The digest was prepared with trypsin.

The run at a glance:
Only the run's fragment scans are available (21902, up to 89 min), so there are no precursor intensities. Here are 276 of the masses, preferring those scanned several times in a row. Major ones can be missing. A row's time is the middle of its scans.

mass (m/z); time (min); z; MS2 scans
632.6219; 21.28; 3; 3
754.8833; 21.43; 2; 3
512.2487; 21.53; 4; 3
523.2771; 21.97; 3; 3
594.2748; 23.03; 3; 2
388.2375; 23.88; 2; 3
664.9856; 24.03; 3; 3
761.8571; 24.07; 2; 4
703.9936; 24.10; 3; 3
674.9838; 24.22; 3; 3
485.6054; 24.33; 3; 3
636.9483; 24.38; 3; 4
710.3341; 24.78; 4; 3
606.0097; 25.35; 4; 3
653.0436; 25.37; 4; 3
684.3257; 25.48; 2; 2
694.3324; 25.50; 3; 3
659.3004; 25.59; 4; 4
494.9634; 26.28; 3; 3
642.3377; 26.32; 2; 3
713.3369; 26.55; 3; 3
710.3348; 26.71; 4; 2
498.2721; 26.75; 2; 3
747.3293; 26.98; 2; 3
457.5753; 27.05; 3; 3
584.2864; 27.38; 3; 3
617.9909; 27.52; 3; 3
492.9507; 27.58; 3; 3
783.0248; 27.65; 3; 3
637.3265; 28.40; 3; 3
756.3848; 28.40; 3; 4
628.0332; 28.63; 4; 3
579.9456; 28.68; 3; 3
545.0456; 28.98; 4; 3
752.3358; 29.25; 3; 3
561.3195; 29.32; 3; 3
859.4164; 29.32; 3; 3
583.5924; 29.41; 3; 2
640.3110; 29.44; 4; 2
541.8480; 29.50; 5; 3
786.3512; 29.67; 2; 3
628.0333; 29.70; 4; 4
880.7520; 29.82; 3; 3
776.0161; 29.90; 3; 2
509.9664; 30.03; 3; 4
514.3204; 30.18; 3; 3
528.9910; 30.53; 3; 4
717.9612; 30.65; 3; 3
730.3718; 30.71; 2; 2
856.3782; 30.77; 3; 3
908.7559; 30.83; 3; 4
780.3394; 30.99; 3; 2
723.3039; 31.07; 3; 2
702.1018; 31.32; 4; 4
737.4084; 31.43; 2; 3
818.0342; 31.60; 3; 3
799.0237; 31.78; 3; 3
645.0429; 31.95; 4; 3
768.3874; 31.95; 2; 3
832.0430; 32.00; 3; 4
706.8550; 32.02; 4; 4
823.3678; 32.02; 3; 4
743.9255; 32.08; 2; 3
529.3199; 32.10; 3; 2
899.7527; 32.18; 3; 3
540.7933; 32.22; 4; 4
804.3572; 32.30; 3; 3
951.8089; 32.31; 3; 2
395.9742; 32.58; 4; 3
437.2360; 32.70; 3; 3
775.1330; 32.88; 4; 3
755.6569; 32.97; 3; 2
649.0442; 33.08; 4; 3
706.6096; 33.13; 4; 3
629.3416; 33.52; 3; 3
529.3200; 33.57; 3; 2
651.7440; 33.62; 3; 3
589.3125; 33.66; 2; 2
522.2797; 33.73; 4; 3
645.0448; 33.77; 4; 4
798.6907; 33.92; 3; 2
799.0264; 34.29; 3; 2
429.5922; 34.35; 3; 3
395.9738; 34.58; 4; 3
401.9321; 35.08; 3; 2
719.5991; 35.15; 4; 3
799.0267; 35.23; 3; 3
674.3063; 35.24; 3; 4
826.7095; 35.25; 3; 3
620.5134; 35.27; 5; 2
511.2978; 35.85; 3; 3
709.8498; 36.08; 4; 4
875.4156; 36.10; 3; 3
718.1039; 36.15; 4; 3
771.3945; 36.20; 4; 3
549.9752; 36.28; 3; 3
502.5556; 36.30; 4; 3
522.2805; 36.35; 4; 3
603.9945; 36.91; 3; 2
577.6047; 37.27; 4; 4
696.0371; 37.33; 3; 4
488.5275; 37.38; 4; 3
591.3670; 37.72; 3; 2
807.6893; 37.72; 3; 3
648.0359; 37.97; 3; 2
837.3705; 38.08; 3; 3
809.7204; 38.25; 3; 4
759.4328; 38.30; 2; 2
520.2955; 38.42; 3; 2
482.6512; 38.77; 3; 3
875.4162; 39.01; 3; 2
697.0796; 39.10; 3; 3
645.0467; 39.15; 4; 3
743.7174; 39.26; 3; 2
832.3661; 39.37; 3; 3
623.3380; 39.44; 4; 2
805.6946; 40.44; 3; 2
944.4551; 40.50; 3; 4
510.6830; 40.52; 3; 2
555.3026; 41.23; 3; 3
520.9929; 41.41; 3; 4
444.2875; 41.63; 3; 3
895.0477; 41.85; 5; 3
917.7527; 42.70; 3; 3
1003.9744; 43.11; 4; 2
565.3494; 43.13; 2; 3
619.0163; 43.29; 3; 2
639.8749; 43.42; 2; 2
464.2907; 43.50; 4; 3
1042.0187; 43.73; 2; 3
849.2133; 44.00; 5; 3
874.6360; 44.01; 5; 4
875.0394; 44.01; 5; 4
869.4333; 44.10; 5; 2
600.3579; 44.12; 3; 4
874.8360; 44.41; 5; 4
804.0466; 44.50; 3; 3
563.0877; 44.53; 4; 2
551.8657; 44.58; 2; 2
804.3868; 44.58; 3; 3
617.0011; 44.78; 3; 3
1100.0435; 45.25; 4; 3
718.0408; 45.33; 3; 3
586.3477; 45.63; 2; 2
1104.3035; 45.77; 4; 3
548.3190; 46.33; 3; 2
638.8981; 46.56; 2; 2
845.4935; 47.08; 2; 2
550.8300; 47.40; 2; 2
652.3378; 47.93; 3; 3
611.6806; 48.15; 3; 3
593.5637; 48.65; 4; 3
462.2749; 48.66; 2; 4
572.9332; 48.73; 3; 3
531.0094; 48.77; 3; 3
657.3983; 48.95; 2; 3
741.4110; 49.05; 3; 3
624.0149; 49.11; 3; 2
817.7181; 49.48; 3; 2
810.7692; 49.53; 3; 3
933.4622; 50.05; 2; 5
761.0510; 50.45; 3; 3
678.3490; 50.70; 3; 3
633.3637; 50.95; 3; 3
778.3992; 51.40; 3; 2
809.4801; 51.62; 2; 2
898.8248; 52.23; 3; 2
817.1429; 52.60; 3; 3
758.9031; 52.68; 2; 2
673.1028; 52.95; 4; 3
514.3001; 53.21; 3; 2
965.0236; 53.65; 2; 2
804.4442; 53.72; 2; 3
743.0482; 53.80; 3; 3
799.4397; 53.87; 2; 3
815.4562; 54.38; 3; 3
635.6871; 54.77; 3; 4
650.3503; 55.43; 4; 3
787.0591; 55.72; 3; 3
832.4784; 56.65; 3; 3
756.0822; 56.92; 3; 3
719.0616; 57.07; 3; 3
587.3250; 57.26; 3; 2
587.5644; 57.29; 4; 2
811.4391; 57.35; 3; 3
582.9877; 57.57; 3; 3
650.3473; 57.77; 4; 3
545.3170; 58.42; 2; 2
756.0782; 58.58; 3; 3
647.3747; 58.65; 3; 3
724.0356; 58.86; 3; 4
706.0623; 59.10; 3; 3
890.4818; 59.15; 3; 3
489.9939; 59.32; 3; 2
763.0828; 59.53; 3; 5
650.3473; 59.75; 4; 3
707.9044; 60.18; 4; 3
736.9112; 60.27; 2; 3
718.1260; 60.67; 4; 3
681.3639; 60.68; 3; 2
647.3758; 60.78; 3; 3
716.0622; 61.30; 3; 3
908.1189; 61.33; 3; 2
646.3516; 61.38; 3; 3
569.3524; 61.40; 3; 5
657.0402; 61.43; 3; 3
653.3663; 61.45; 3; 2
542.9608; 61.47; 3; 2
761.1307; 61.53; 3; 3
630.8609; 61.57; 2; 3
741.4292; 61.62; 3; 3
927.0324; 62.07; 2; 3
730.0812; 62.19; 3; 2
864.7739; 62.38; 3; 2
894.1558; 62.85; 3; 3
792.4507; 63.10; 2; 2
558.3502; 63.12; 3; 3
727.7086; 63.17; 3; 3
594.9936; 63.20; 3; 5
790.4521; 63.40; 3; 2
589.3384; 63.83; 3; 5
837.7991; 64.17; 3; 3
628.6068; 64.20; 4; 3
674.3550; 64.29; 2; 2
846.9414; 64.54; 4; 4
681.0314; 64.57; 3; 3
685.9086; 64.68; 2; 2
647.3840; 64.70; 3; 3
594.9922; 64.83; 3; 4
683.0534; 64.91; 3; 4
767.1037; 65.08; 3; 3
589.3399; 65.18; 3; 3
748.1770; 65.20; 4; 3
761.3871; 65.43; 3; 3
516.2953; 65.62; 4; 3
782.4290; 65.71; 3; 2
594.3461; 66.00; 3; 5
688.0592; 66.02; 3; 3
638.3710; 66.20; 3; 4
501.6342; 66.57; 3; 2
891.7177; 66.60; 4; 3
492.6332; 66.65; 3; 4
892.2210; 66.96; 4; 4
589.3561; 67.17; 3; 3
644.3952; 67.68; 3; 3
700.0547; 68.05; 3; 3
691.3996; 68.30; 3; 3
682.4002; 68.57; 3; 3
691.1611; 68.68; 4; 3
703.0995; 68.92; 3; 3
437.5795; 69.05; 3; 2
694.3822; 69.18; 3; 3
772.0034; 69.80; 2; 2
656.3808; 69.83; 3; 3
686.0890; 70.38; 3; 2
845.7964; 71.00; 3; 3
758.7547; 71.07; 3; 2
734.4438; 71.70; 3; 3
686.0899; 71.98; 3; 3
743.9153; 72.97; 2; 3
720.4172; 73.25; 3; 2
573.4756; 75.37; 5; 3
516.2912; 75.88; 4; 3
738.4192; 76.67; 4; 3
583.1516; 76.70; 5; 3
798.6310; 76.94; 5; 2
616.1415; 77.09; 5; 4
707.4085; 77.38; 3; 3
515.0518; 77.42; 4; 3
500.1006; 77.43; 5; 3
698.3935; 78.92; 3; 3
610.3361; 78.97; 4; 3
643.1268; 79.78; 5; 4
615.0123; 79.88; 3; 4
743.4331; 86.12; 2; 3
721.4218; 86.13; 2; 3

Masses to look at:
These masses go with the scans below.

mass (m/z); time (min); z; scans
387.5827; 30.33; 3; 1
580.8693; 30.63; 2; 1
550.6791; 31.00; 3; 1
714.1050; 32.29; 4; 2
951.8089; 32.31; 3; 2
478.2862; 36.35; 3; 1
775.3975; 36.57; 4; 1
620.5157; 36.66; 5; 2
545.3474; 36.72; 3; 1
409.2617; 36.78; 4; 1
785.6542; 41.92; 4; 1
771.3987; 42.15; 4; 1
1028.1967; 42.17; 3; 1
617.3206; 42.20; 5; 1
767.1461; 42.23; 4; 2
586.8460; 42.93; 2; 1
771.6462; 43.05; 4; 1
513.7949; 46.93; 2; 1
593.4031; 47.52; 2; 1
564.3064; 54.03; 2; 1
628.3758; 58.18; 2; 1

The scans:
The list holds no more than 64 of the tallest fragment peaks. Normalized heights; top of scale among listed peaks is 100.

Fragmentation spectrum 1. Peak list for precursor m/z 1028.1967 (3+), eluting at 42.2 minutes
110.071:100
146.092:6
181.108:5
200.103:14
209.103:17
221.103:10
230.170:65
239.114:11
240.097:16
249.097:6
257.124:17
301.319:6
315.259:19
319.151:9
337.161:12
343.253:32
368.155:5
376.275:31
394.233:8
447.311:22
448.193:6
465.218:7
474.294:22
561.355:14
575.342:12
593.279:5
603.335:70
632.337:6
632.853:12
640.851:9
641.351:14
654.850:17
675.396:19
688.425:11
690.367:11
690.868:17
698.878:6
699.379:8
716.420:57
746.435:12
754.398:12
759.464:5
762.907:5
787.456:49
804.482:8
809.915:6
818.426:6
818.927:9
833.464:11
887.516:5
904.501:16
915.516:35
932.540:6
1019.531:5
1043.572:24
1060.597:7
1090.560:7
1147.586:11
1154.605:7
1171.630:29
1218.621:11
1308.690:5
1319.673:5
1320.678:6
Possible identities:
- (+229.16)-LMEIAQQQHAQQQTAGADASANNAK(+229.16) | almost certain
Peak annotations: 376.275 is y1 | 447.311 is y2 | 561.355 is y3 | 675.396 is y4 | 746.435 is y5 | 833.464 is y6 | 904.501 is y7 | 1019.531 is y8 | 1090.560 is y9 | 1147.586 is y10 | 1218.621 is y11 | 1319.673 is y12 | 343.253 is b1 | 474.294 is b2 | 603.335 is b3 | 716.420 is b4 | 787.456 is b5 | 915.516 is b6 | 1043.572 is b7 | 1171.630 is b8 | 1308.690 is b9 | 654.850 is b9++ | 690.367 is b10++ | 754.398 is b11++ | 818.426 is b12++ | 1154.605 is b8-NH3 | 809.915 is b12-NH3++ | 315.259 is a1 | 575.342 is a3 | 688.425 is a4 | 759.464 is a5 | 887.516 is a6 | 181.108 is int HA-CO | 200.103 is int AQ | 209.103 is int HA | 257.124 is int QQ | 337.161 is int QHA | 465.218 is int QQHA | 110.071 is imm(H) | 230.170 is cleaved tag | 690.868 is b10++ iso1 | 818.927 is b12++ iso1 | 1320.678 is y12 iso1

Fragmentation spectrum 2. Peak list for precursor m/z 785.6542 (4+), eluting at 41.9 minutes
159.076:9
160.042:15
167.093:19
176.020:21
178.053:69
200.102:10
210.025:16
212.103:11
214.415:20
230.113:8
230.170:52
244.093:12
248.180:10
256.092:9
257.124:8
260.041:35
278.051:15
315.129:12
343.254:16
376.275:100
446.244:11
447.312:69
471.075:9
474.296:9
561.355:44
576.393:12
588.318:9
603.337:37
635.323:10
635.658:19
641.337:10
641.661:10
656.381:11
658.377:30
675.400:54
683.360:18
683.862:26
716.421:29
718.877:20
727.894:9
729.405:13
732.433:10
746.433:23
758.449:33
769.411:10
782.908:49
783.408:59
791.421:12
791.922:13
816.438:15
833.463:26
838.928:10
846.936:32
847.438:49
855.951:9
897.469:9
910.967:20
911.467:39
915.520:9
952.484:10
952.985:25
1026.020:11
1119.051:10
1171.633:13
Relative to scan 1, the neutral mass is about 57.02 Da heavier. Recurring here: that scan's b6, b8, y1, y2, y3, y4, y5 and y6. Shifted by that mass, divided by the ion's charge: scan 1's b9++ to 683.360, b10++ to 718.877, b11++ to 782.908, b12++ to 846.936.
Possible identities:
- (+229.16)-LMEIAQQQH(+57.02)AQQQTAGADASANNAK(+229.16) | highly likely
Peak annotations: 376.275 is y1 | 447.312 is y2 | 561.355 is y3 | 675.400 is y4 | 746.433 is y5 | 833.463 is y6 | 343.254 is b1 | 474.296 is b2 | 603.337 is b3 | 716.421 is b4 | 915.520 is b6 | 1171.633 is b8 | 683.360 is b9++ | 718.877 is b10++ | 782.908 is b11++ | 846.936 is b12++ | 910.967 is b13++ | 658.377 is y4-NH3 | 729.405 is y5-NH3 | 816.438 is y6-NH3 | 952.484 is b14-H2O++ | 952.985 is b14-NH3++ | 159.076 is int AS | 200.102 is int AQ | 212.103 is int QT-H2O | 230.113 is int QT | 244.093 is int GAD | 257.124 is int QQ | 315.129 is int AGAD | 230.170 is cleaved tag | 683.862 is b9++ iso1 | 783.408 is b11++ iso1 | 847.438 is b12++ iso1 | 911.467 is b13++ iso1

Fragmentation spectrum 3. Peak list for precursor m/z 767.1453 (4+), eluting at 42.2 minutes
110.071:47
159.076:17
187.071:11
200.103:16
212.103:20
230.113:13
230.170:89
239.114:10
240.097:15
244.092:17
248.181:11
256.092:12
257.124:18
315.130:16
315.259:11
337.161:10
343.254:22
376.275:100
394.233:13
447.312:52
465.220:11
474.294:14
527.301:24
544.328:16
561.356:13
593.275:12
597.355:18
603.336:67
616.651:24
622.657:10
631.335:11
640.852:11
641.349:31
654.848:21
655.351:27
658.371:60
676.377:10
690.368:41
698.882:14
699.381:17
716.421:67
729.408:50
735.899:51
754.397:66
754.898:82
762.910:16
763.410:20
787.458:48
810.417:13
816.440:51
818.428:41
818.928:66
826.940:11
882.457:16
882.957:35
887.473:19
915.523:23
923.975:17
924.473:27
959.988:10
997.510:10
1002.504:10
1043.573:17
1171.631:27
Possible identities:
- (+229.16)-LMEIAQQQHAQQQTAGADASANN(-17.03)AK(+229.16) | about even
- (+229.16)-LMEIAQQQHAQQQTAGADASAN(-17.03)NAK(+229.16) | less likely
Peak annotations for the first candidate: 376.275 is y1 | 447.312 is y2 | 544.328 is y3 | 658.371 is y4 | 729.408 is y5 | 816.440 is y6 | 887.473 is y7 | 1002.504 is y8 | 343.254 is b1 | 474.294 is b2 | 603.336 is b3 | 716.421 is b4 | 787.458 is b5 | 915.523 is b6 | 1043.573 is b7 | 1171.631 is b8 | 654.848 is b9++ | 690.368 is b10++ | 754.397 is b11++ | 818.428 is b12++ | 882.457 is b13++ | 527.301 is y3-NH3 | 641.349 is y4-NH3 | 923.975 is b14-H2O++ | 924.473 is b14-NH3++ | 959.988 is b15-NH3++ | 315.259 is a1 | 159.076 is int AS | 187.071 is int AD | 200.103 is int AQ | 212.103 is int QT-H2O | 230.113 is int QT | 244.092 is int GAD | 257.124 is int QQ | 315.130 is int AGAD | 337.161 is int QHA | 465.220 is int QQHA | 110.071 is imm(H) | 230.170 is cleaved tag | 655.351 is b9++ iso1 | 754.898 is b11++ iso1 | 818.928 is b12++ iso1 | 882.957 is b13++ iso1

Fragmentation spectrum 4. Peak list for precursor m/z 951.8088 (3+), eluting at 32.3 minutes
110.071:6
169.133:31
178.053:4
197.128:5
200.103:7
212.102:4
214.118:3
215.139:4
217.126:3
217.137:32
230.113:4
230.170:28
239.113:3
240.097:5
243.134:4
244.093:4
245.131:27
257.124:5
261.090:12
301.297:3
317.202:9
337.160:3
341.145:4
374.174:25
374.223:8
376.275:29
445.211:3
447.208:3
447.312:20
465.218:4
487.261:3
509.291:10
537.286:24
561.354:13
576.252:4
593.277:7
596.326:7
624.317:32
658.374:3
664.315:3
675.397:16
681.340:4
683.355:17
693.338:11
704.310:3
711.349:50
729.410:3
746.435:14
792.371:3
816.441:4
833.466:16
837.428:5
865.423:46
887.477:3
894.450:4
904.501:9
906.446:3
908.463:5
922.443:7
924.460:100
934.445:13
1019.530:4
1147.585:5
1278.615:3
Against scan 1, the neutral mass is about 229.16 Da lighter. Recurring here: that scan's y2, y3, y4, y5, y6, y7, y8 and y10. Moved by the same mass: scan 1's b2 to 245.131, b3 to 374.174, b4 to 487.261.
Possible identities:
- LMEIAQQQHAQQQTAGADASANNAK(+229.16) | almost certain
Peak annotations: 376.275 is y1 | 447.312 is y2 | 561.354 is y3 | 675.397 is y4 | 746.435 is y5 | 833.466 is y6 | 904.501 is y7 | 1019.530 is y8 | 1147.585 is y10 | 245.131 is b2 | 374.174 is b3 | 487.261 is b4 | 1278.615 is b11 | 658.374 is y4-NH3 | 729.410 is y5-NH3 | 816.441 is y6-NH3 | 887.477 is y7-NH3 | 924.460 is b8-H2O | 217.137 is a2 | 200.103 is int AQ | 212.102 is int QT-H2O | 215.139 is int EI-CO | 230.113 is int QT | 243.134 is int EI | 244.093 is int GAD | 257.124 is int QQ | 261.090 is int ME | 337.160 is int QHA | 445.211 is int MEIA | 465.218 is int QQHA | 110.071 is imm(H) | 230.170 is cleaved tag

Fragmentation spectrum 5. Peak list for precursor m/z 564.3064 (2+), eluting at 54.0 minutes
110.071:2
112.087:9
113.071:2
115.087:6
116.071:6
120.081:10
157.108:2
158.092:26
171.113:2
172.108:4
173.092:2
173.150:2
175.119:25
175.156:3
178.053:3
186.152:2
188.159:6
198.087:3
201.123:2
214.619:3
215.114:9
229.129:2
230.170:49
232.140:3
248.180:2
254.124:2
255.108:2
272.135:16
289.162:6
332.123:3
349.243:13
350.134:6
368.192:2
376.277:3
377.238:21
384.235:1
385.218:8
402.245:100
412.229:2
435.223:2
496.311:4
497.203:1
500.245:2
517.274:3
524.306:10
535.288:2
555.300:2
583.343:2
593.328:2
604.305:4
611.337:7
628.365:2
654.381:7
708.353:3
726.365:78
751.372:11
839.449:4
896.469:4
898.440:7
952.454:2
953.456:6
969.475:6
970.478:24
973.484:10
Possible identities:
- (+229.16)-FFSDIGGR | almost certain
Peak annotations: 175.119 is y1 | 232.140 is y2 | 289.162 is y3 | 402.245 is y4 | 517.274 is y5 | 604.305 is y6 | 751.372 is y7 | 377.238 is b1 | 524.306 is b2 | 611.337 is b3 | 726.365 is b4 | 839.449 is b5 | 896.469 is b6 | 157.108 is y1-H2O | 158.092 is y1-NH3 | 215.114 is y2-NH3 | 272.135 is y3-NH3 | 384.235 is y4-H2O | 385.218 is y4-NH3 | 500.245 is y5-NH3 | 593.328 is b3-H2O | 708.353 is b4-H2O | 349.243 is a1 | 496.311 is a2 | 583.343 is a3 | 555.300 is p-H2O++ | 171.113 is int IG | 332.123 is int FSD-H2O | 350.134 is int FSD | 112.087 is imm(R-NH3) | 120.081 is imm(F) | 230.170 is cleaved tag

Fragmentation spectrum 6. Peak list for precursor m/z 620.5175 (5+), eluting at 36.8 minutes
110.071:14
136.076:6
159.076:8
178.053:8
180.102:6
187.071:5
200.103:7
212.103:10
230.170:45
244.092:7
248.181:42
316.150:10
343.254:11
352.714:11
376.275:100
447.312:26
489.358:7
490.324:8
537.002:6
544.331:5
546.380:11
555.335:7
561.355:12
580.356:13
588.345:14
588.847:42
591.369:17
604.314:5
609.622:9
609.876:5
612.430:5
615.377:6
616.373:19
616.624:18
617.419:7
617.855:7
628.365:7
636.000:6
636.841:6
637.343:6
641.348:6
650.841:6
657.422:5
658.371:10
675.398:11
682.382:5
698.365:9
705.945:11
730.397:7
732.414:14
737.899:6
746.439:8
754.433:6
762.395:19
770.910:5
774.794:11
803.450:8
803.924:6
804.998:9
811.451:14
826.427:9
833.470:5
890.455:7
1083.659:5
Compared with scan 1, this peptide measures about 15.98 Da heavier. The peaks in common include that scan's b1, y1, y2, y3, y4, y5 and y6. Moved by the same mass, divided by the ion's charge: scan 1's b4 to 732.414, b5 to 803.450, b10++ to 698.365, b11++ to 762.395, b12++ to 826.427.
Possible identities:
- (+229.16)-LM(+15.99)EIAQQQHAQQQTAGADASANNAK(+229.16) | almost certain
Peak annotations: 376.275 is y1 | 447.312 is y2 | 561.355 is y3 | 675.398 is y4 | 746.439 is y5 | 833.470 is y6 | 343.254 is b1 | 732.414 is b4 | 803.450 is b5 | 698.365 is b10++ | 762.395 is b11++ | 826.427 is b12++ | 890.455 is b13++ | 544.331 is y3-NH3 | 658.371 is y4-NH3 | 555.335 is b3-CH4SO | 200.103 is int AGA | 244.092 is int GAD | 110.071 is imm(H) | 230.170 is cleaved tag

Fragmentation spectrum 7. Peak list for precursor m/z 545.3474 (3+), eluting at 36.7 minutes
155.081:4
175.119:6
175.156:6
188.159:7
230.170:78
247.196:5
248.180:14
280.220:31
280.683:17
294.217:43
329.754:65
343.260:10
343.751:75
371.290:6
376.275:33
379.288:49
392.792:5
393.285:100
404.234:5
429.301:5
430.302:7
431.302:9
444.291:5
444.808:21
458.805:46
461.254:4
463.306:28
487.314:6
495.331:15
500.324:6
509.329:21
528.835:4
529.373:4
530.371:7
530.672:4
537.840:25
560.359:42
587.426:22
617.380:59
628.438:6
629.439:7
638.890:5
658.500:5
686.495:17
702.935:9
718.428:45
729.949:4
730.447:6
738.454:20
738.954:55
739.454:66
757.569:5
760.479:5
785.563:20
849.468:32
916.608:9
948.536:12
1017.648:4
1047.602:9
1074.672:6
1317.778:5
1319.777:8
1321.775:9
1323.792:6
Possible identities:
- (+229.16)-K(+229.16)VVMTGPSK(+229.16) | almost certain
Peak annotations: 376.275 is y1 | 463.306 is y2 | 560.359 is y3 | 280.683 is y3++ | 617.380 is y4 | 718.428 is y5 | 849.468 is y6 | 948.536 is y7 | 1047.602 is y8 | 587.426 is b1 | 294.217 is b1++ | 686.495 is b2 | 343.751 is b2++ | 785.563 is b3 | 393.285 is b3++ | 916.608 is b4 | 458.805 is b4++ | 1017.648 is b5 | 509.329 is b5++ | 1074.672 is b6 | 537.840 is b6++ | 500.324 is b5-H2O++ | 528.835 is b6-H2O++ | 658.500 is a2 | 757.569 is a3 | 155.081 is int GP | 230.170 is cleaved tag

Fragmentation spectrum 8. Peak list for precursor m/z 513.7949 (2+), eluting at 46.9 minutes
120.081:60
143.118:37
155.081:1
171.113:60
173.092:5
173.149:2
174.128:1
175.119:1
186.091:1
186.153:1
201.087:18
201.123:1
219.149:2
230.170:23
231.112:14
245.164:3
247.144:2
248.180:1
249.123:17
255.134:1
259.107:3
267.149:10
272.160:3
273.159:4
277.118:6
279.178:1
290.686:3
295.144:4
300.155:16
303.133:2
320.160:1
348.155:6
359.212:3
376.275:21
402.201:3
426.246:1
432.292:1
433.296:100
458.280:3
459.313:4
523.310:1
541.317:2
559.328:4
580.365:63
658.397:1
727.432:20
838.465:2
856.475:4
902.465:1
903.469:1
Possible identities:
- VAEFFGK(+229.16) | almost certain
Peak annotations: 376.275 is y1 | 433.296 is y2 | 580.365 is y3 | 727.432 is y4 | 856.475 is y5 | 171.113 is b2 | 300.155 is b3 | 838.465 is y5-H2O | 143.118 is a2 | 272.160 is a3 | 173.092 is int AE-CO | 201.087 is int AE | 249.123 is int EF-CO | 259.107 is int EF-H2O | 267.149 is int FF-CO | 277.118 is int EF | 295.144 is int FF | 348.155 is int AEF | 120.081 is imm(F) | 230.170 is cleaved tag

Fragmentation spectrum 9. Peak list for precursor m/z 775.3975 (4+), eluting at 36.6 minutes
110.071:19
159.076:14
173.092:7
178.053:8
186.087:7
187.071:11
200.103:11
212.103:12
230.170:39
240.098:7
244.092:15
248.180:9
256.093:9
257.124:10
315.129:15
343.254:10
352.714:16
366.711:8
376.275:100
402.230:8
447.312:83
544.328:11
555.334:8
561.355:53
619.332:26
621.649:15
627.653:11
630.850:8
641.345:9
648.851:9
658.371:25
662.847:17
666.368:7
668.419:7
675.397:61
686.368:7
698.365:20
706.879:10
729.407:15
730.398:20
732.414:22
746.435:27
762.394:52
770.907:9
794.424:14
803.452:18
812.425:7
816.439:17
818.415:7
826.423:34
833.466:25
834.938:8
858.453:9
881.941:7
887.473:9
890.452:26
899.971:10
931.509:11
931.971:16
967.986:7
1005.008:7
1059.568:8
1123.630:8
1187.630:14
The same neutral mass as scan 6, in a different charge state and at about the same time. Shared peaks include that scan's b12++, b13++, y1, y2, y3, y4, y5 and y6.
Possible identities:
- (+229.16)-LM(+15.99)EIAQQQHAQQQTAGADASANNAK(+229.16) | almost certain
Peak annotations: 376.275 is y1 | 447.312 is y2 | 561.355 is y3 | 675.397 is y4 | 746.435 is y5 | 833.466 is y6 | 343.254 is b1 | 619.332 is b3 | 732.414 is b4 | 803.452 is b5 | 931.509 is b6 | 1059.568 is b7 | 1187.630 is b8 | 662.847 is b9++ | 698.365 is b10++ | 762.394 is b11++ | 826.423 is b12++ | 890.452 is b13++ | 1005.008 is b16++ | 544.328 is y3-NH3 | 658.371 is y4-NH3 | 729.407 is y5-NH3 | 816.439 is y6-NH3 | 887.473 is y7-NH3 | 555.334 is b3-CH4SO | 668.419 is b4-CH4SO | 1123.630 is b8-CH4SO | 881.941 is b13-NH3++ | 931.971 is b14-H2O++ | 967.986 is b15-NH3++ | 159.076 is int AS | 173.092 is int TA | 186.087 is int AN | 187.071 is int AD | 200.103 is int AQ | 244.092 is int GAD | 257.124 is int QQ | 315.129 is int AGAD | 110.071 is imm(H) | 230.170 is cleaved tag

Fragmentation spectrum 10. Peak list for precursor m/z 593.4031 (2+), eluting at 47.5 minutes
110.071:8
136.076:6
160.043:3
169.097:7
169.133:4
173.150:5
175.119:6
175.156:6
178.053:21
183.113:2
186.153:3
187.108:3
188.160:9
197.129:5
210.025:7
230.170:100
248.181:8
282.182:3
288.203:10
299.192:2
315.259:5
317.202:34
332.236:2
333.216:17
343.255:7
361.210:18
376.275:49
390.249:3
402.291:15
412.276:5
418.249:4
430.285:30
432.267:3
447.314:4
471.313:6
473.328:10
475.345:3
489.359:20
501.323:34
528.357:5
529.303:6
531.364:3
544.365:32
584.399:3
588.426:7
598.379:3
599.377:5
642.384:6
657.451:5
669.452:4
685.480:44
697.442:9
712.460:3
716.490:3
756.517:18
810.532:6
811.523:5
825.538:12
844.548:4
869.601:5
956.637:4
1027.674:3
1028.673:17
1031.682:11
Possible identities:
- (+229.16)-SIAPVLK(+229.16) | almost certain
Peak annotations: 376.275 is y1 | 489.359 is y2 | 588.426 is y3 | 685.480 is y4 | 756.517 is y5 | 869.601 is y6 | 317.202 is b1 | 430.285 is b2 | 501.323 is b3 | 598.379 is b4 | 697.442 is b5 | 810.532 is b6 | 412.276 is b2-H2O | 402.291 is a2 | 473.328 is a3 | 669.452 is a5 | 584.399 is p-H2O++ | 169.097 is int AP | 169.133 is int PV-CO | 197.129 is int PV | 282.182 is int IAP | 230.170 is cleaved tag

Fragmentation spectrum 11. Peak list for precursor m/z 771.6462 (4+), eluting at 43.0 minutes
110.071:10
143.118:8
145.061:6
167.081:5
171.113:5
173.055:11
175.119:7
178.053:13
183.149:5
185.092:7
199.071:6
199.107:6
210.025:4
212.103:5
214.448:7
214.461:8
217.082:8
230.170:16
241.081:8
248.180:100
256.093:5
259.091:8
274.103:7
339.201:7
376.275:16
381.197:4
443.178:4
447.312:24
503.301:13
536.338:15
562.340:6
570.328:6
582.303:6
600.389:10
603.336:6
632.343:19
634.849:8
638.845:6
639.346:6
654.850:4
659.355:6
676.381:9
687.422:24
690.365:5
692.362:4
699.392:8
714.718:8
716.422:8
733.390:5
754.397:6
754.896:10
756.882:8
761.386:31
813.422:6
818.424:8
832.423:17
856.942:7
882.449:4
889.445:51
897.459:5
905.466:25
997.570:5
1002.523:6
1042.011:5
Against scan 1, the neutral mass is about 0.99 Da heavier. Shared peaks include scan 1's b3, b4, b9++, b10++, b11++, b12++, y1 and y2. Moved by the same mass: scan 1's y3 to 562.340, y4 to 676.381.
Possible identities:
- (+229.16)-LMEIAQQQHAQQQTAGADASANN(+0.98)AK(+229.16) | highly likely
Peak annotations: 376.275 is y1 | 447.312 is y2 | 562.340 is y3 | 676.381 is y4 | 603.336 is b3 | 716.422 is b4 | 654.850 is b9++ | 690.365 is b10++ | 754.397 is b11++ | 818.424 is b12++ | 882.449 is b13++ | 659.355 is y4-NH3 | 110.071 is imm(H) | 230.170 is cleaved tag | 754.896 is b11++ iso1

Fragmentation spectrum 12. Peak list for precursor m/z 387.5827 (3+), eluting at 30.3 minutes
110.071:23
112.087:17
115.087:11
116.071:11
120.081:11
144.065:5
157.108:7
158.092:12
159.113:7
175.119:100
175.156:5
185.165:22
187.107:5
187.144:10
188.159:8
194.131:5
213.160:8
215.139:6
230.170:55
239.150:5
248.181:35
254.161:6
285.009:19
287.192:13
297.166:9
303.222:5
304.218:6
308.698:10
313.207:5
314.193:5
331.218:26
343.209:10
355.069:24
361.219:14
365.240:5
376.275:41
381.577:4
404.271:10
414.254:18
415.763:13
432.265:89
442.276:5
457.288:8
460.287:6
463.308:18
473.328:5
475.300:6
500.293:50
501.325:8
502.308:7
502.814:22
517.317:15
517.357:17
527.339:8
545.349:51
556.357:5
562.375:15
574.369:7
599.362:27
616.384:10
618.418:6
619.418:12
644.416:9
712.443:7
Possible identities:
- (+229.16)-TTIVSVRR | almost certain
Peak annotations: 175.119 is y1 | 517.317 is y4 | 616.384 is y5 | 308.698 is y5++ | 365.240 is y6++ | 415.763 is y7++ | 331.218 is b1 | 432.265 is b2 | 545.349 is b3 | 644.416 is b4 | 157.108 is y1-H2O | 158.092 is y1-NH3 | 313.207 is y2-H2O | 314.193 is y2-NH3 | 500.293 is y4-NH3 | 599.362 is y5-NH3 | 712.443 is y6-NH3 | 414.254 is b2-H2O | 527.339 is b3-H2O | 303.222 is a1 | 404.271 is a2 | 517.357 is a3 | 381.577 is p-H2O+++ | 159.113 is int VS-CO | 185.165 is int IV-CO | 187.107 is int VS | 187.144 is int TI-CO | 213.160 is int IV | 215.139 is int TI | 343.209 is int SVR | 442.276 is int VSVR | 112.087 is imm(R-NH3) | 230.170 is cleaved tag

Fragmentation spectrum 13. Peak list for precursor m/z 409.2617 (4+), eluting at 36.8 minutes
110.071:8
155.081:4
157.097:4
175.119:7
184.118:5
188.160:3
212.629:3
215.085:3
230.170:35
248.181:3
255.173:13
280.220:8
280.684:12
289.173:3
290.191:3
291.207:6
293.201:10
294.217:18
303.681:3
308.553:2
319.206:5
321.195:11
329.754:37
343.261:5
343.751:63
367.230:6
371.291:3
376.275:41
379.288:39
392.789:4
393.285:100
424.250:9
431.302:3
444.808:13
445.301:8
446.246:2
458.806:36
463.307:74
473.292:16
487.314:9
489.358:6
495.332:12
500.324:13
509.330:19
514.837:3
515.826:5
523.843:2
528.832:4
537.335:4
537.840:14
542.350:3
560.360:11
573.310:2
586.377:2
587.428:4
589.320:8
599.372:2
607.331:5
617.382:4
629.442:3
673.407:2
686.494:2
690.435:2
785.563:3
Same neutral mass as scan 7, at another charge and at about the same time. Shared peaks include that scan's b4++, b5++, b6++, y1, y2, y3, y3++ and y4.
Possible identities:
- (+229.16)-K(+229.16)VVMTGPSK(+229.16) | almost certain
Peak annotations: 376.275 is y1 | 463.307 is y2 | 560.360 is y3 | 280.684 is y3++ | 617.382 is y4 | 587.428 is b1 | 294.217 is b1++ | 686.494 is b2 | 343.751 is b2++ | 785.563 is b3 | 393.285 is b3++ | 458.806 is b4++ | 509.330 is b5++ | 537.840 is b6++ | 445.301 is y2-H2O | 542.350 is y3-H2O | 599.372 is y4-H2O | 500.324 is b5-H2O++ | 528.832 is b6-H2O++ | 155.081 is int GP | 230.170 is cleaved tag

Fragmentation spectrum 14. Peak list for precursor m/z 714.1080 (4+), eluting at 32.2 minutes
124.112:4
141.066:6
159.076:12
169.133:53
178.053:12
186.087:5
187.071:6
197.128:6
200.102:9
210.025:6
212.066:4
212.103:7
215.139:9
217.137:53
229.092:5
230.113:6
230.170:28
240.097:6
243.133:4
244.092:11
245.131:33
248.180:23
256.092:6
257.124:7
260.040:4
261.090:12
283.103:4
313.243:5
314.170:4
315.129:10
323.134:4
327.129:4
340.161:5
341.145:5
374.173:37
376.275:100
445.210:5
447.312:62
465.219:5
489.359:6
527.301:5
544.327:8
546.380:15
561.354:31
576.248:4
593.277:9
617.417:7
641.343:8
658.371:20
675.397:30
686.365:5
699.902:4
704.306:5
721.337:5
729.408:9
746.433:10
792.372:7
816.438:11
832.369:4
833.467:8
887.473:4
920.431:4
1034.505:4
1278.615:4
Same neutral mass as scan 4, in a different charge state and at about the same time. The peaks in common include that scan's b3, b11, y1, y2, y3, y4, y5 and y6.
Possible identities:
- LMEIAQQQHAQQQTAGADASANNAK(+229.16) | highly likely
Peak annotations: 376.275 is y1 | 447.312 is y2 | 561.354 is y3 | 675.397 is y4 | 746.433 is y5 | 833.467 is y6 | 245.131 is b2 | 374.173 is b3 | 1278.615 is b11 | 544.327 is y3-NH3 | 658.371 is y4-NH3 | 729.408 is y5-NH3 | 816.438 is y6-NH3 | 887.473 is y7-NH3 | 217.137 is a2 | 141.066 is int AS-H2O | 159.076 is int AS | 186.087 is int AN | 187.071 is int AD | 200.102 is int AQ | 212.103 is int QT-H2O | 215.139 is int EI-CO | 229.092 is int NN | 230.113 is int QT | 243.133 is int EI | 244.092 is int GAD | 257.124 is int QQ | 261.090 is int ME | 314.170 is int EIA | 315.129 is int AGAD | 445.210 is int MEIA | 465.219 is int QQHA | 230.170 is cleaved tag

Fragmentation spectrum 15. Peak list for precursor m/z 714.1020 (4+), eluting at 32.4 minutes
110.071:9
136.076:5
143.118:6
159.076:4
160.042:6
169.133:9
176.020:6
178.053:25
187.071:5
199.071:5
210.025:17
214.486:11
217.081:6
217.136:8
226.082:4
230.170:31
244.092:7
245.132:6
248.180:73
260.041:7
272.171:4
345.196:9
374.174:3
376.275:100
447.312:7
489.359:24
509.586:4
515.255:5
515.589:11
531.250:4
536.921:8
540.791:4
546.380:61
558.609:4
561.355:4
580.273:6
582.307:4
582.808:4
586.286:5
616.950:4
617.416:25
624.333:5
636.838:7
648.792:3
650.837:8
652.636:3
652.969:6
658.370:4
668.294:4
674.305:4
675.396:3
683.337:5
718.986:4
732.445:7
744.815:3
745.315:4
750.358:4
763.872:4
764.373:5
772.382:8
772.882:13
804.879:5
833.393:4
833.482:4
Same precursor as scan 14 and at about the same time. Recurring here: scan 14's b2, b3, y1, y2, y3 and y4.
Possible identities:
- LMEIAQQQHAQQQTAGADASANNAK(+229.16) | highly likely
Peak annotations: 376.275 is y1 | 447.312 is y2 | 561.355 is y3 | 675.396 is y4 | 245.132 is b2 | 374.174 is b3 | 658.370 is y4-NH3 | 217.136 is a2 | 244.092 is int GAD | 110.071 is imm(H) | 230.170 is cleaved tag

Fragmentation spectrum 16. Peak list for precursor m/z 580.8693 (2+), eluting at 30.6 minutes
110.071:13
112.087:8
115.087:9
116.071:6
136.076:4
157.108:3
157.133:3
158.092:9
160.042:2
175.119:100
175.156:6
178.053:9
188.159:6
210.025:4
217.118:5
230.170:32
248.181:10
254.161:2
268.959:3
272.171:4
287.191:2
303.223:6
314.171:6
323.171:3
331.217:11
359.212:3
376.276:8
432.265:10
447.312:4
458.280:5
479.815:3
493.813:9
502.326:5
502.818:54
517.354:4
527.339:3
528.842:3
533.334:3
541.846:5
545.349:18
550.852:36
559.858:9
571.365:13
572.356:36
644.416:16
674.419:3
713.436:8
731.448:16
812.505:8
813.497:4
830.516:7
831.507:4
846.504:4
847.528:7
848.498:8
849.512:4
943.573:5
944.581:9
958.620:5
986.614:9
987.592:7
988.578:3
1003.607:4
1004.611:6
Same neutral mass as scan 12, in a different charge state and at about the same time. Recurring here: scan 12's b1, b2, b3, b4 and y1.
Possible identities:
- (+229.16)-TTIVSVRR | almost certain
Peak annotations: 175.119 is y1 | 331.217 is b1 | 432.265 is b2 | 545.349 is b3 | 644.416 is b4 | 731.448 is b5 | 830.516 is b6 | 986.614 is b7 | 493.813 is b7++ | 157.108 is y1-H2O | 158.092 is y1-NH3 | 813.497 is y7-NH3 | 527.339 is b3-H2O | 713.436 is b5-H2O | 812.505 is b6-H2O | 303.223 is a1 | 517.354 is a3 | 958.620 is a7 | 572.356 is p-NH3++ | 112.087 is imm(R-NH3) | 230.170 is cleaved tag

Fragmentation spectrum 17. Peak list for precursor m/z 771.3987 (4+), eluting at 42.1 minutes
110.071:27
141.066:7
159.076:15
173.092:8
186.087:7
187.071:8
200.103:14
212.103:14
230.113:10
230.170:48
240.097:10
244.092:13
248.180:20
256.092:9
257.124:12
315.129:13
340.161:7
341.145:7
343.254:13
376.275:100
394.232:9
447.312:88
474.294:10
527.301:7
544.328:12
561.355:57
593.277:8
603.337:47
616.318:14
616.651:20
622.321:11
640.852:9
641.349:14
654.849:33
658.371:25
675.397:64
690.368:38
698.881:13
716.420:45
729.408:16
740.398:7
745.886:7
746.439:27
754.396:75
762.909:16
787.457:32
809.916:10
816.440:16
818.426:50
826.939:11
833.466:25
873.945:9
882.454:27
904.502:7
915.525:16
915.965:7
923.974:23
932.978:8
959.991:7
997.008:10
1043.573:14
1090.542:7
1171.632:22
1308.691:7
The same neutral mass as scan 1, in a different charge state and at about the same time. Recurring here: that scan's b12++, y1, y2, y3, y4, y5, y6 and y7.
Possible identities:
- (+229.16)-LMEIAQQQHAQQQTAGADASANNAK(+229.16) | almost certain
Peak annotations: 376.275 is y1 | 447.312 is y2 | 561.355 is y3 | 675.397 is y4 | 746.439 is y5 | 833.466 is y6 | 904.502 is y7 | 343.254 is b1 | 474.294 is b2 | 603.337 is b3 | 716.420 is b4 | 787.457 is b5 | 1043.573 is b7 | 1171.632 is b8 | 1308.691 is b9 | 654.849 is b9++ | 690.368 is b10++ | 754.396 is b11++ | 818.426 is b12++ | 882.454 is b13++ | 932.978 is b14++ | 997.008 is b16++ | 544.328 is y3-NH3 | 658.371 is y4-NH3 | 729.408 is y5-NH3 | 816.440 is y6-NH3 | 745.886 is b11-NH3++ | 809.916 is b12-NH3++ | 873.945 is b13-NH3++ | 923.974 is b14-H2O++ | 959.991 is b15-NH3++ | 141.066 is int AS-H2O | 159.076 is int AS | 173.092 is int TA | 186.087 is int AN | 187.071 is int AD | 200.103 is int AQ | 212.103 is int QT-H2O | 230.113 is int QT | 244.092 is int GAD | 257.124 is int QQ | 315.129 is int AGAD | 110.071 is imm(H) | 230.170 is cleaved tag

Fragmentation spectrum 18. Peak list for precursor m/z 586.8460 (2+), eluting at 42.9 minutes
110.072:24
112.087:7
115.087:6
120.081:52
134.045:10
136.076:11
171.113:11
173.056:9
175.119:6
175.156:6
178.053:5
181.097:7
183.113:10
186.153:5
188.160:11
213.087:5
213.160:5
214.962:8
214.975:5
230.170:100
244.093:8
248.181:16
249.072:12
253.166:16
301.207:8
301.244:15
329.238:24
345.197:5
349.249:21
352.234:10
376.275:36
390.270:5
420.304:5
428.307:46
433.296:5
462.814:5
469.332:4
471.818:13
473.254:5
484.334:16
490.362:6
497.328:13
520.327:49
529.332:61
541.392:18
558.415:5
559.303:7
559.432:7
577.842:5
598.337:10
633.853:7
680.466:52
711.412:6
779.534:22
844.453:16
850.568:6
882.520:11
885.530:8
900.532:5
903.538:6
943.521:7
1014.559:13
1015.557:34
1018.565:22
Possible identities:
- (+229.16)-VVIRVAGDD | more likely than not
Peak annotations: 134.045 is y1 | 249.072 is y2 | 844.453 is y8 | 329.238 is b1 | 428.307 is b2 | 541.392 is b3 | 349.249 is b4++ | 462.814 is b7++ | 520.327 is b8++ | 680.466 is b4-NH3 | 779.534 is b5-NH3 | 390.270 is b5-NH3++ | 850.568 is b6-NH3 | 301.244 is a1 | 577.842 is p-H2O++ | 244.093 is int AGD | 112.087 is imm(R-NH3) | 230.170 is cleaved tag

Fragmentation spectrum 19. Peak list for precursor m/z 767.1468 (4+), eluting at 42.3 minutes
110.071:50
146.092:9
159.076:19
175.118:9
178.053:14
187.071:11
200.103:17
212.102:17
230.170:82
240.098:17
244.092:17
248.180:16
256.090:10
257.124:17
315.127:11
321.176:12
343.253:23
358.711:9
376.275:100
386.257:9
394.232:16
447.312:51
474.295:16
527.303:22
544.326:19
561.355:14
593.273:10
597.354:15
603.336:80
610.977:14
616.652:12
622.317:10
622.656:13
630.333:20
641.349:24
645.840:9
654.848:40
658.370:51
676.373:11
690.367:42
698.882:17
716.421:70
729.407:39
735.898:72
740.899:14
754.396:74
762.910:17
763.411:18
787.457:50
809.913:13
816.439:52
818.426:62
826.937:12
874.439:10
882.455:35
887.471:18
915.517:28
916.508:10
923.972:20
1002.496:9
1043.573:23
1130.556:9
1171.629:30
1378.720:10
Possible identities:
- (+229.16)-LMEIAQQQHAQQQTAGADASAN(-17.03)NAK(+229.16) | less likely
- (+229.16)-LMEIAQQQHAQQQTAGADASANN(-17.03)AK(+229.16) | less likely
Peak annotations for the first candidate: 376.275 is y1 | 447.312 is y2 | 561.355 is y3 | 658.370 is y4 | 729.407 is y5 | 816.439 is y6 | 887.471 is y7 | 1002.496 is y8 | 1130.556 is y10 | 343.253 is b1 | 474.295 is b2 | 603.336 is b3 | 716.421 is b4 | 787.457 is b5 | 915.517 is b6 | 1043.573 is b7 | 1171.629 is b8 | 654.848 is b9++ | 690.367 is b10++ | 754.396 is b11++ | 818.426 is b12++ | 882.455 is b13++ | 544.326 is y3-NH3 | 641.349 is y4-NH3 | 321.176 is y4-NH3++ | 645.840 is b9-H2O++ | 809.913 is b12-NH3++ | 923.972 is b14-H2O++ | 159.076 is int AS | 187.071 is int AD | 200.103 is int AQ | 244.092 is int GAD | 256.090 is int SAN(-17.03) | 257.124 is int QQ | 315.127 is int AGAD | 110.071 is imm(H) | 230.170 is cleaved tag

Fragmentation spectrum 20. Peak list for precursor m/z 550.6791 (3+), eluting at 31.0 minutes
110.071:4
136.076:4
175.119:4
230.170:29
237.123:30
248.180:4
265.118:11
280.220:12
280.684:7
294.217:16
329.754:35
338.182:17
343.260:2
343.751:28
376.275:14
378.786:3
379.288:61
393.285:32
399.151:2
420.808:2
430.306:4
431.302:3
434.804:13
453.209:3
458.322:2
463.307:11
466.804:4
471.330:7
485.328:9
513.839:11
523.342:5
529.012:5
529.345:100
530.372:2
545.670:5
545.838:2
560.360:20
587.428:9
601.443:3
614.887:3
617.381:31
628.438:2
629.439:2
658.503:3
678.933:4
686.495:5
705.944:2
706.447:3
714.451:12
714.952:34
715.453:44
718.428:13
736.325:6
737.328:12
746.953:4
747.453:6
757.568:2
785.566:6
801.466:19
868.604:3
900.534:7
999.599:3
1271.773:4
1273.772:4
Compared with scan 7, the neutral mass is about 16.00 Da heavier. The peaks in common include scan 7's b3, b3++, y1, y2, y3, y3++, y4 and y5. Moved by the same mass, divided by the ion's charge: scan 7's b4++ to 466.804, b6++ to 545.838.
Possible identities:
- (+229.16)-K(+229.16)VVM(+15.99)TGPSK(+229.16) | almost certain
Peak annotations: 376.275 is y1 | 463.307 is y2 | 560.360 is y3 | 280.684 is y3++ | 617.381 is y4 | 718.428 is y5 | 587.428 is b1 | 294.217 is b1++ | 686.495 is b2 | 343.751 is b2++ | 785.566 is b3 | 393.285 is b3++ | 466.804 is b4++ | 545.838 is b6++ | 801.466 is y6-CH4SO | 900.534 is y7-CH4SO | 999.599 is y8-CH4SO | 868.604 is b4-CH4SO | 658.503 is a2 | 757.568 is a3 | 529.345 is p-CH4SO+++ | 230.170 is cleaved tag

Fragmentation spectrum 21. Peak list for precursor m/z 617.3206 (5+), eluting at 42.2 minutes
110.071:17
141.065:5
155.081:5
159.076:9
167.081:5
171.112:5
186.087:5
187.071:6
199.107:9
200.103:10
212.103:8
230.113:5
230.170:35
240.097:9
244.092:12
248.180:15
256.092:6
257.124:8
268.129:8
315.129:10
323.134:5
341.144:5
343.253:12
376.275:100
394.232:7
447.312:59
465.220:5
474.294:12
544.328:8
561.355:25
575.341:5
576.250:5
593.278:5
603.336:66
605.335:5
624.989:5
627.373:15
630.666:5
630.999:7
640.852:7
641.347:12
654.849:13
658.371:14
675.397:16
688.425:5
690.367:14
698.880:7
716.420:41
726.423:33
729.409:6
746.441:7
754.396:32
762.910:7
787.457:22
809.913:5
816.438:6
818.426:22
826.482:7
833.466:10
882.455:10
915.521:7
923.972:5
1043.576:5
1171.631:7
Same neutral mass as scan 17, at another charge and at about the same time. The peaks in common include that scan's b12++, b13++, y1, y2, y3, y4, y5 and y6.
Possible identities:
- (+229.16)-LMEIAQQQHAQQQTAGADASANNAK(+229.16) | almost certain
Peak annotations: 376.275 is y1 | 447.312 is y2 | 561.355 is y3 | 675.397 is y4 | 746.441 is y5 | 833.466 is y6 | 343.253 is b1 | 474.294 is b2 | 603.336 is b3 | 716.420 is b4 | 787.457 is b5 | 915.521 is b6 | 1043.576 is b7 | 1171.631 is b8 | 654.849 is b9++ | 690.367 is b10++ | 754.396 is b11++ | 818.426 is b12++ | 882.455 is b13++ | 544.328 is y3-NH3 | 658.371 is y4-NH3 | 729.409 is y5-NH3 | 816.438 is y6-NH3 | 809.913 is b12-NH3++ | 923.972 is b14-H2O++ | 575.341 is a3 | 688.425 is a4 | 141.065 is int AS-H2O | 159.076 is int AS | 186.087 is int AN | 187.071 is int AD | 200.103 is int AQ | 212.103 is int QT-H2O | 230.113 is int QT | 244.092 is int GAD | 257.124 is int QQ | 315.129 is int AGAD | 465.220 is int QQHA | 110.071 is imm(H) | 230.170 is cleaved tag

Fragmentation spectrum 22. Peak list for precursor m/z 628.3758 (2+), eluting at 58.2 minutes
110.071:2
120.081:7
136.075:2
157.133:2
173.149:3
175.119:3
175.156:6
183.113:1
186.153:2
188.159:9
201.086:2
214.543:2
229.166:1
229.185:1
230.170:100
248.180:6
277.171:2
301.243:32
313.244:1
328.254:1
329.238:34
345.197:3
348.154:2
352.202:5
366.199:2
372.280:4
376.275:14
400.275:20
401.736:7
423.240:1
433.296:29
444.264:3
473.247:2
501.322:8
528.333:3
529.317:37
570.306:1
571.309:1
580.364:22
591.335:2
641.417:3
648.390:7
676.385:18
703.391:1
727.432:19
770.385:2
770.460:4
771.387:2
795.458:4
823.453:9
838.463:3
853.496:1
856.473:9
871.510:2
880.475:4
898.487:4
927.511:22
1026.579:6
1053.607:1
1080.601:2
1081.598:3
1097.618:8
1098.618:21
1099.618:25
Relative to scan 8, the neutral mass is about 229.16 Da heavier. Recurring here: that scan's y1, y2, y3, y4 and y5. Shifted by that mass: that scan's b2 to 400.275, b3 to 529.317.
Possible identities:
- (+229.16)-VAEFFGK(+229.16) | almost certain
Peak annotations: 376.275 is y1 | 433.296 is y2 | 580.364 is y3 | 727.432 is y4 | 856.473 is y5 | 927.511 is y6 | 329.238 is b1 | 400.275 is b2 | 529.317 is b3 | 676.385 is b4 | 823.453 is b5 | 880.475 is b6 | 838.463 is y5-H2O | 301.243 is a1 | 372.280 is a2 | 501.322 is a3 | 648.390 is a4 | 795.458 is a5 | 201.086 is int AE | 348.154 is int AEF | 120.081 is imm(F) | 230.170 is cleaved tag

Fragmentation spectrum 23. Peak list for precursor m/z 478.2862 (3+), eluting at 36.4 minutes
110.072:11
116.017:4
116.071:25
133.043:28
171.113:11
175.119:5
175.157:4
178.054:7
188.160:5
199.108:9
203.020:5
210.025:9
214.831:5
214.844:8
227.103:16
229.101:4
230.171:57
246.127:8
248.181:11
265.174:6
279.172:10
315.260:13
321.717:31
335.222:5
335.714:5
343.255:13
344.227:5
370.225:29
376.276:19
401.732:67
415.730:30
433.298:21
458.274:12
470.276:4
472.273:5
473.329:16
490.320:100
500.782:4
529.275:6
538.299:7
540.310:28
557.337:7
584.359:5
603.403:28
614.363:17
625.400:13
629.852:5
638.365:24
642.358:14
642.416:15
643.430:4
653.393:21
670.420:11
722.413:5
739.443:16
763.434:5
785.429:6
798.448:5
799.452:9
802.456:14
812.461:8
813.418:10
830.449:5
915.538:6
Possible identities:
- (+229.16)-RGGGLC(+57.02)LGGK(+229.16) | almost certain
Peak annotations: 376.276 is y1 | 433.298 is y2 | 490.320 is y3 | 603.403 is y4 | 763.434 is y5 | 557.337 is b4 | 279.172 is b4++ | 670.420 is b5 | 335.714 is b5++ | 830.449 is b6 | 415.730 is b6++ | 472.273 is b7++ | 500.782 is b8++ | 540.310 is b4-NH3 | 653.393 is b5-NH3 | 813.418 is b6-NH3 | 802.456 is a6 | 133.043 is imm(C(cam)) | 230.171 is cleaved tag

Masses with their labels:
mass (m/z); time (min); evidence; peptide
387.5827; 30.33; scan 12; (+229.16)-TTIVSVRR
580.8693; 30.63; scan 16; (+229.16)-TTIVSVRR
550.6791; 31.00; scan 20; (+229.16)-K(+229.16)VVM(+15.99)TGPSK(+229.16)
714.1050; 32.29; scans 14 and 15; LMEIAQQQHAQQQTAGADASANNAK(+229.16)
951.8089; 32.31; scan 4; LMEIAQQQHAQQQTAGADASANNAK(+229.16)
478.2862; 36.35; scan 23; (+229.16)-RGGGLC(+57.02)LGGK(+229.16)
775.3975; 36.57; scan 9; (+229.16)-LM(+15.99)EIAQQQHAQQQTAGADASANNAK(+229.16)
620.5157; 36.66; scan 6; (+229.16)-LM(+15.99)EIAQQQHAQQQTAGADASANNAK(+229.16)
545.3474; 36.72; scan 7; (+229.16)-K(+229.16)VVMTGPSK(+229.16)
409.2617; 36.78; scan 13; (+229.16)-K(+229.16)VVMTGPSK(+229.16)
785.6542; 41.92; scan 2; (+229.16)-LMEIAQQQH(+57.02)AQQQTAGADASANNAK(+229.16)
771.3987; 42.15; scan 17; (+229.16)-LMEIAQQQHAQQQTAGADASANNAK(+229.16)
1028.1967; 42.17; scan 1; (+229.16)-LMEIAQQQHAQQQTAGADASANNAK(+229.16)
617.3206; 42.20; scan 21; (+229.16)-LMEIAQQQHAQQQTAGADASANNAK(+229.16)
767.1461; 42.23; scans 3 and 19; (+229.16)-LMEIAQQQHAQQQTAGADASANN(-17.03)AK(+229.16) (only a guess)
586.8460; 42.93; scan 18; (+229.16)-VVIRVAGDD (uncertain)
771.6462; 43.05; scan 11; (+229.16)-LMEIAQQQHAQQQTAGADASANN(+0.98)AK(+229.16)
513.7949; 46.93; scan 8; VAEFFGK(+229.16)
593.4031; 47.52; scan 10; (+229.16)-SIAPVLK(+229.16)
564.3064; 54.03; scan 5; (+229.16)-FFSDIGGR
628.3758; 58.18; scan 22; (+229.16)-VAEFFGK(+229.16)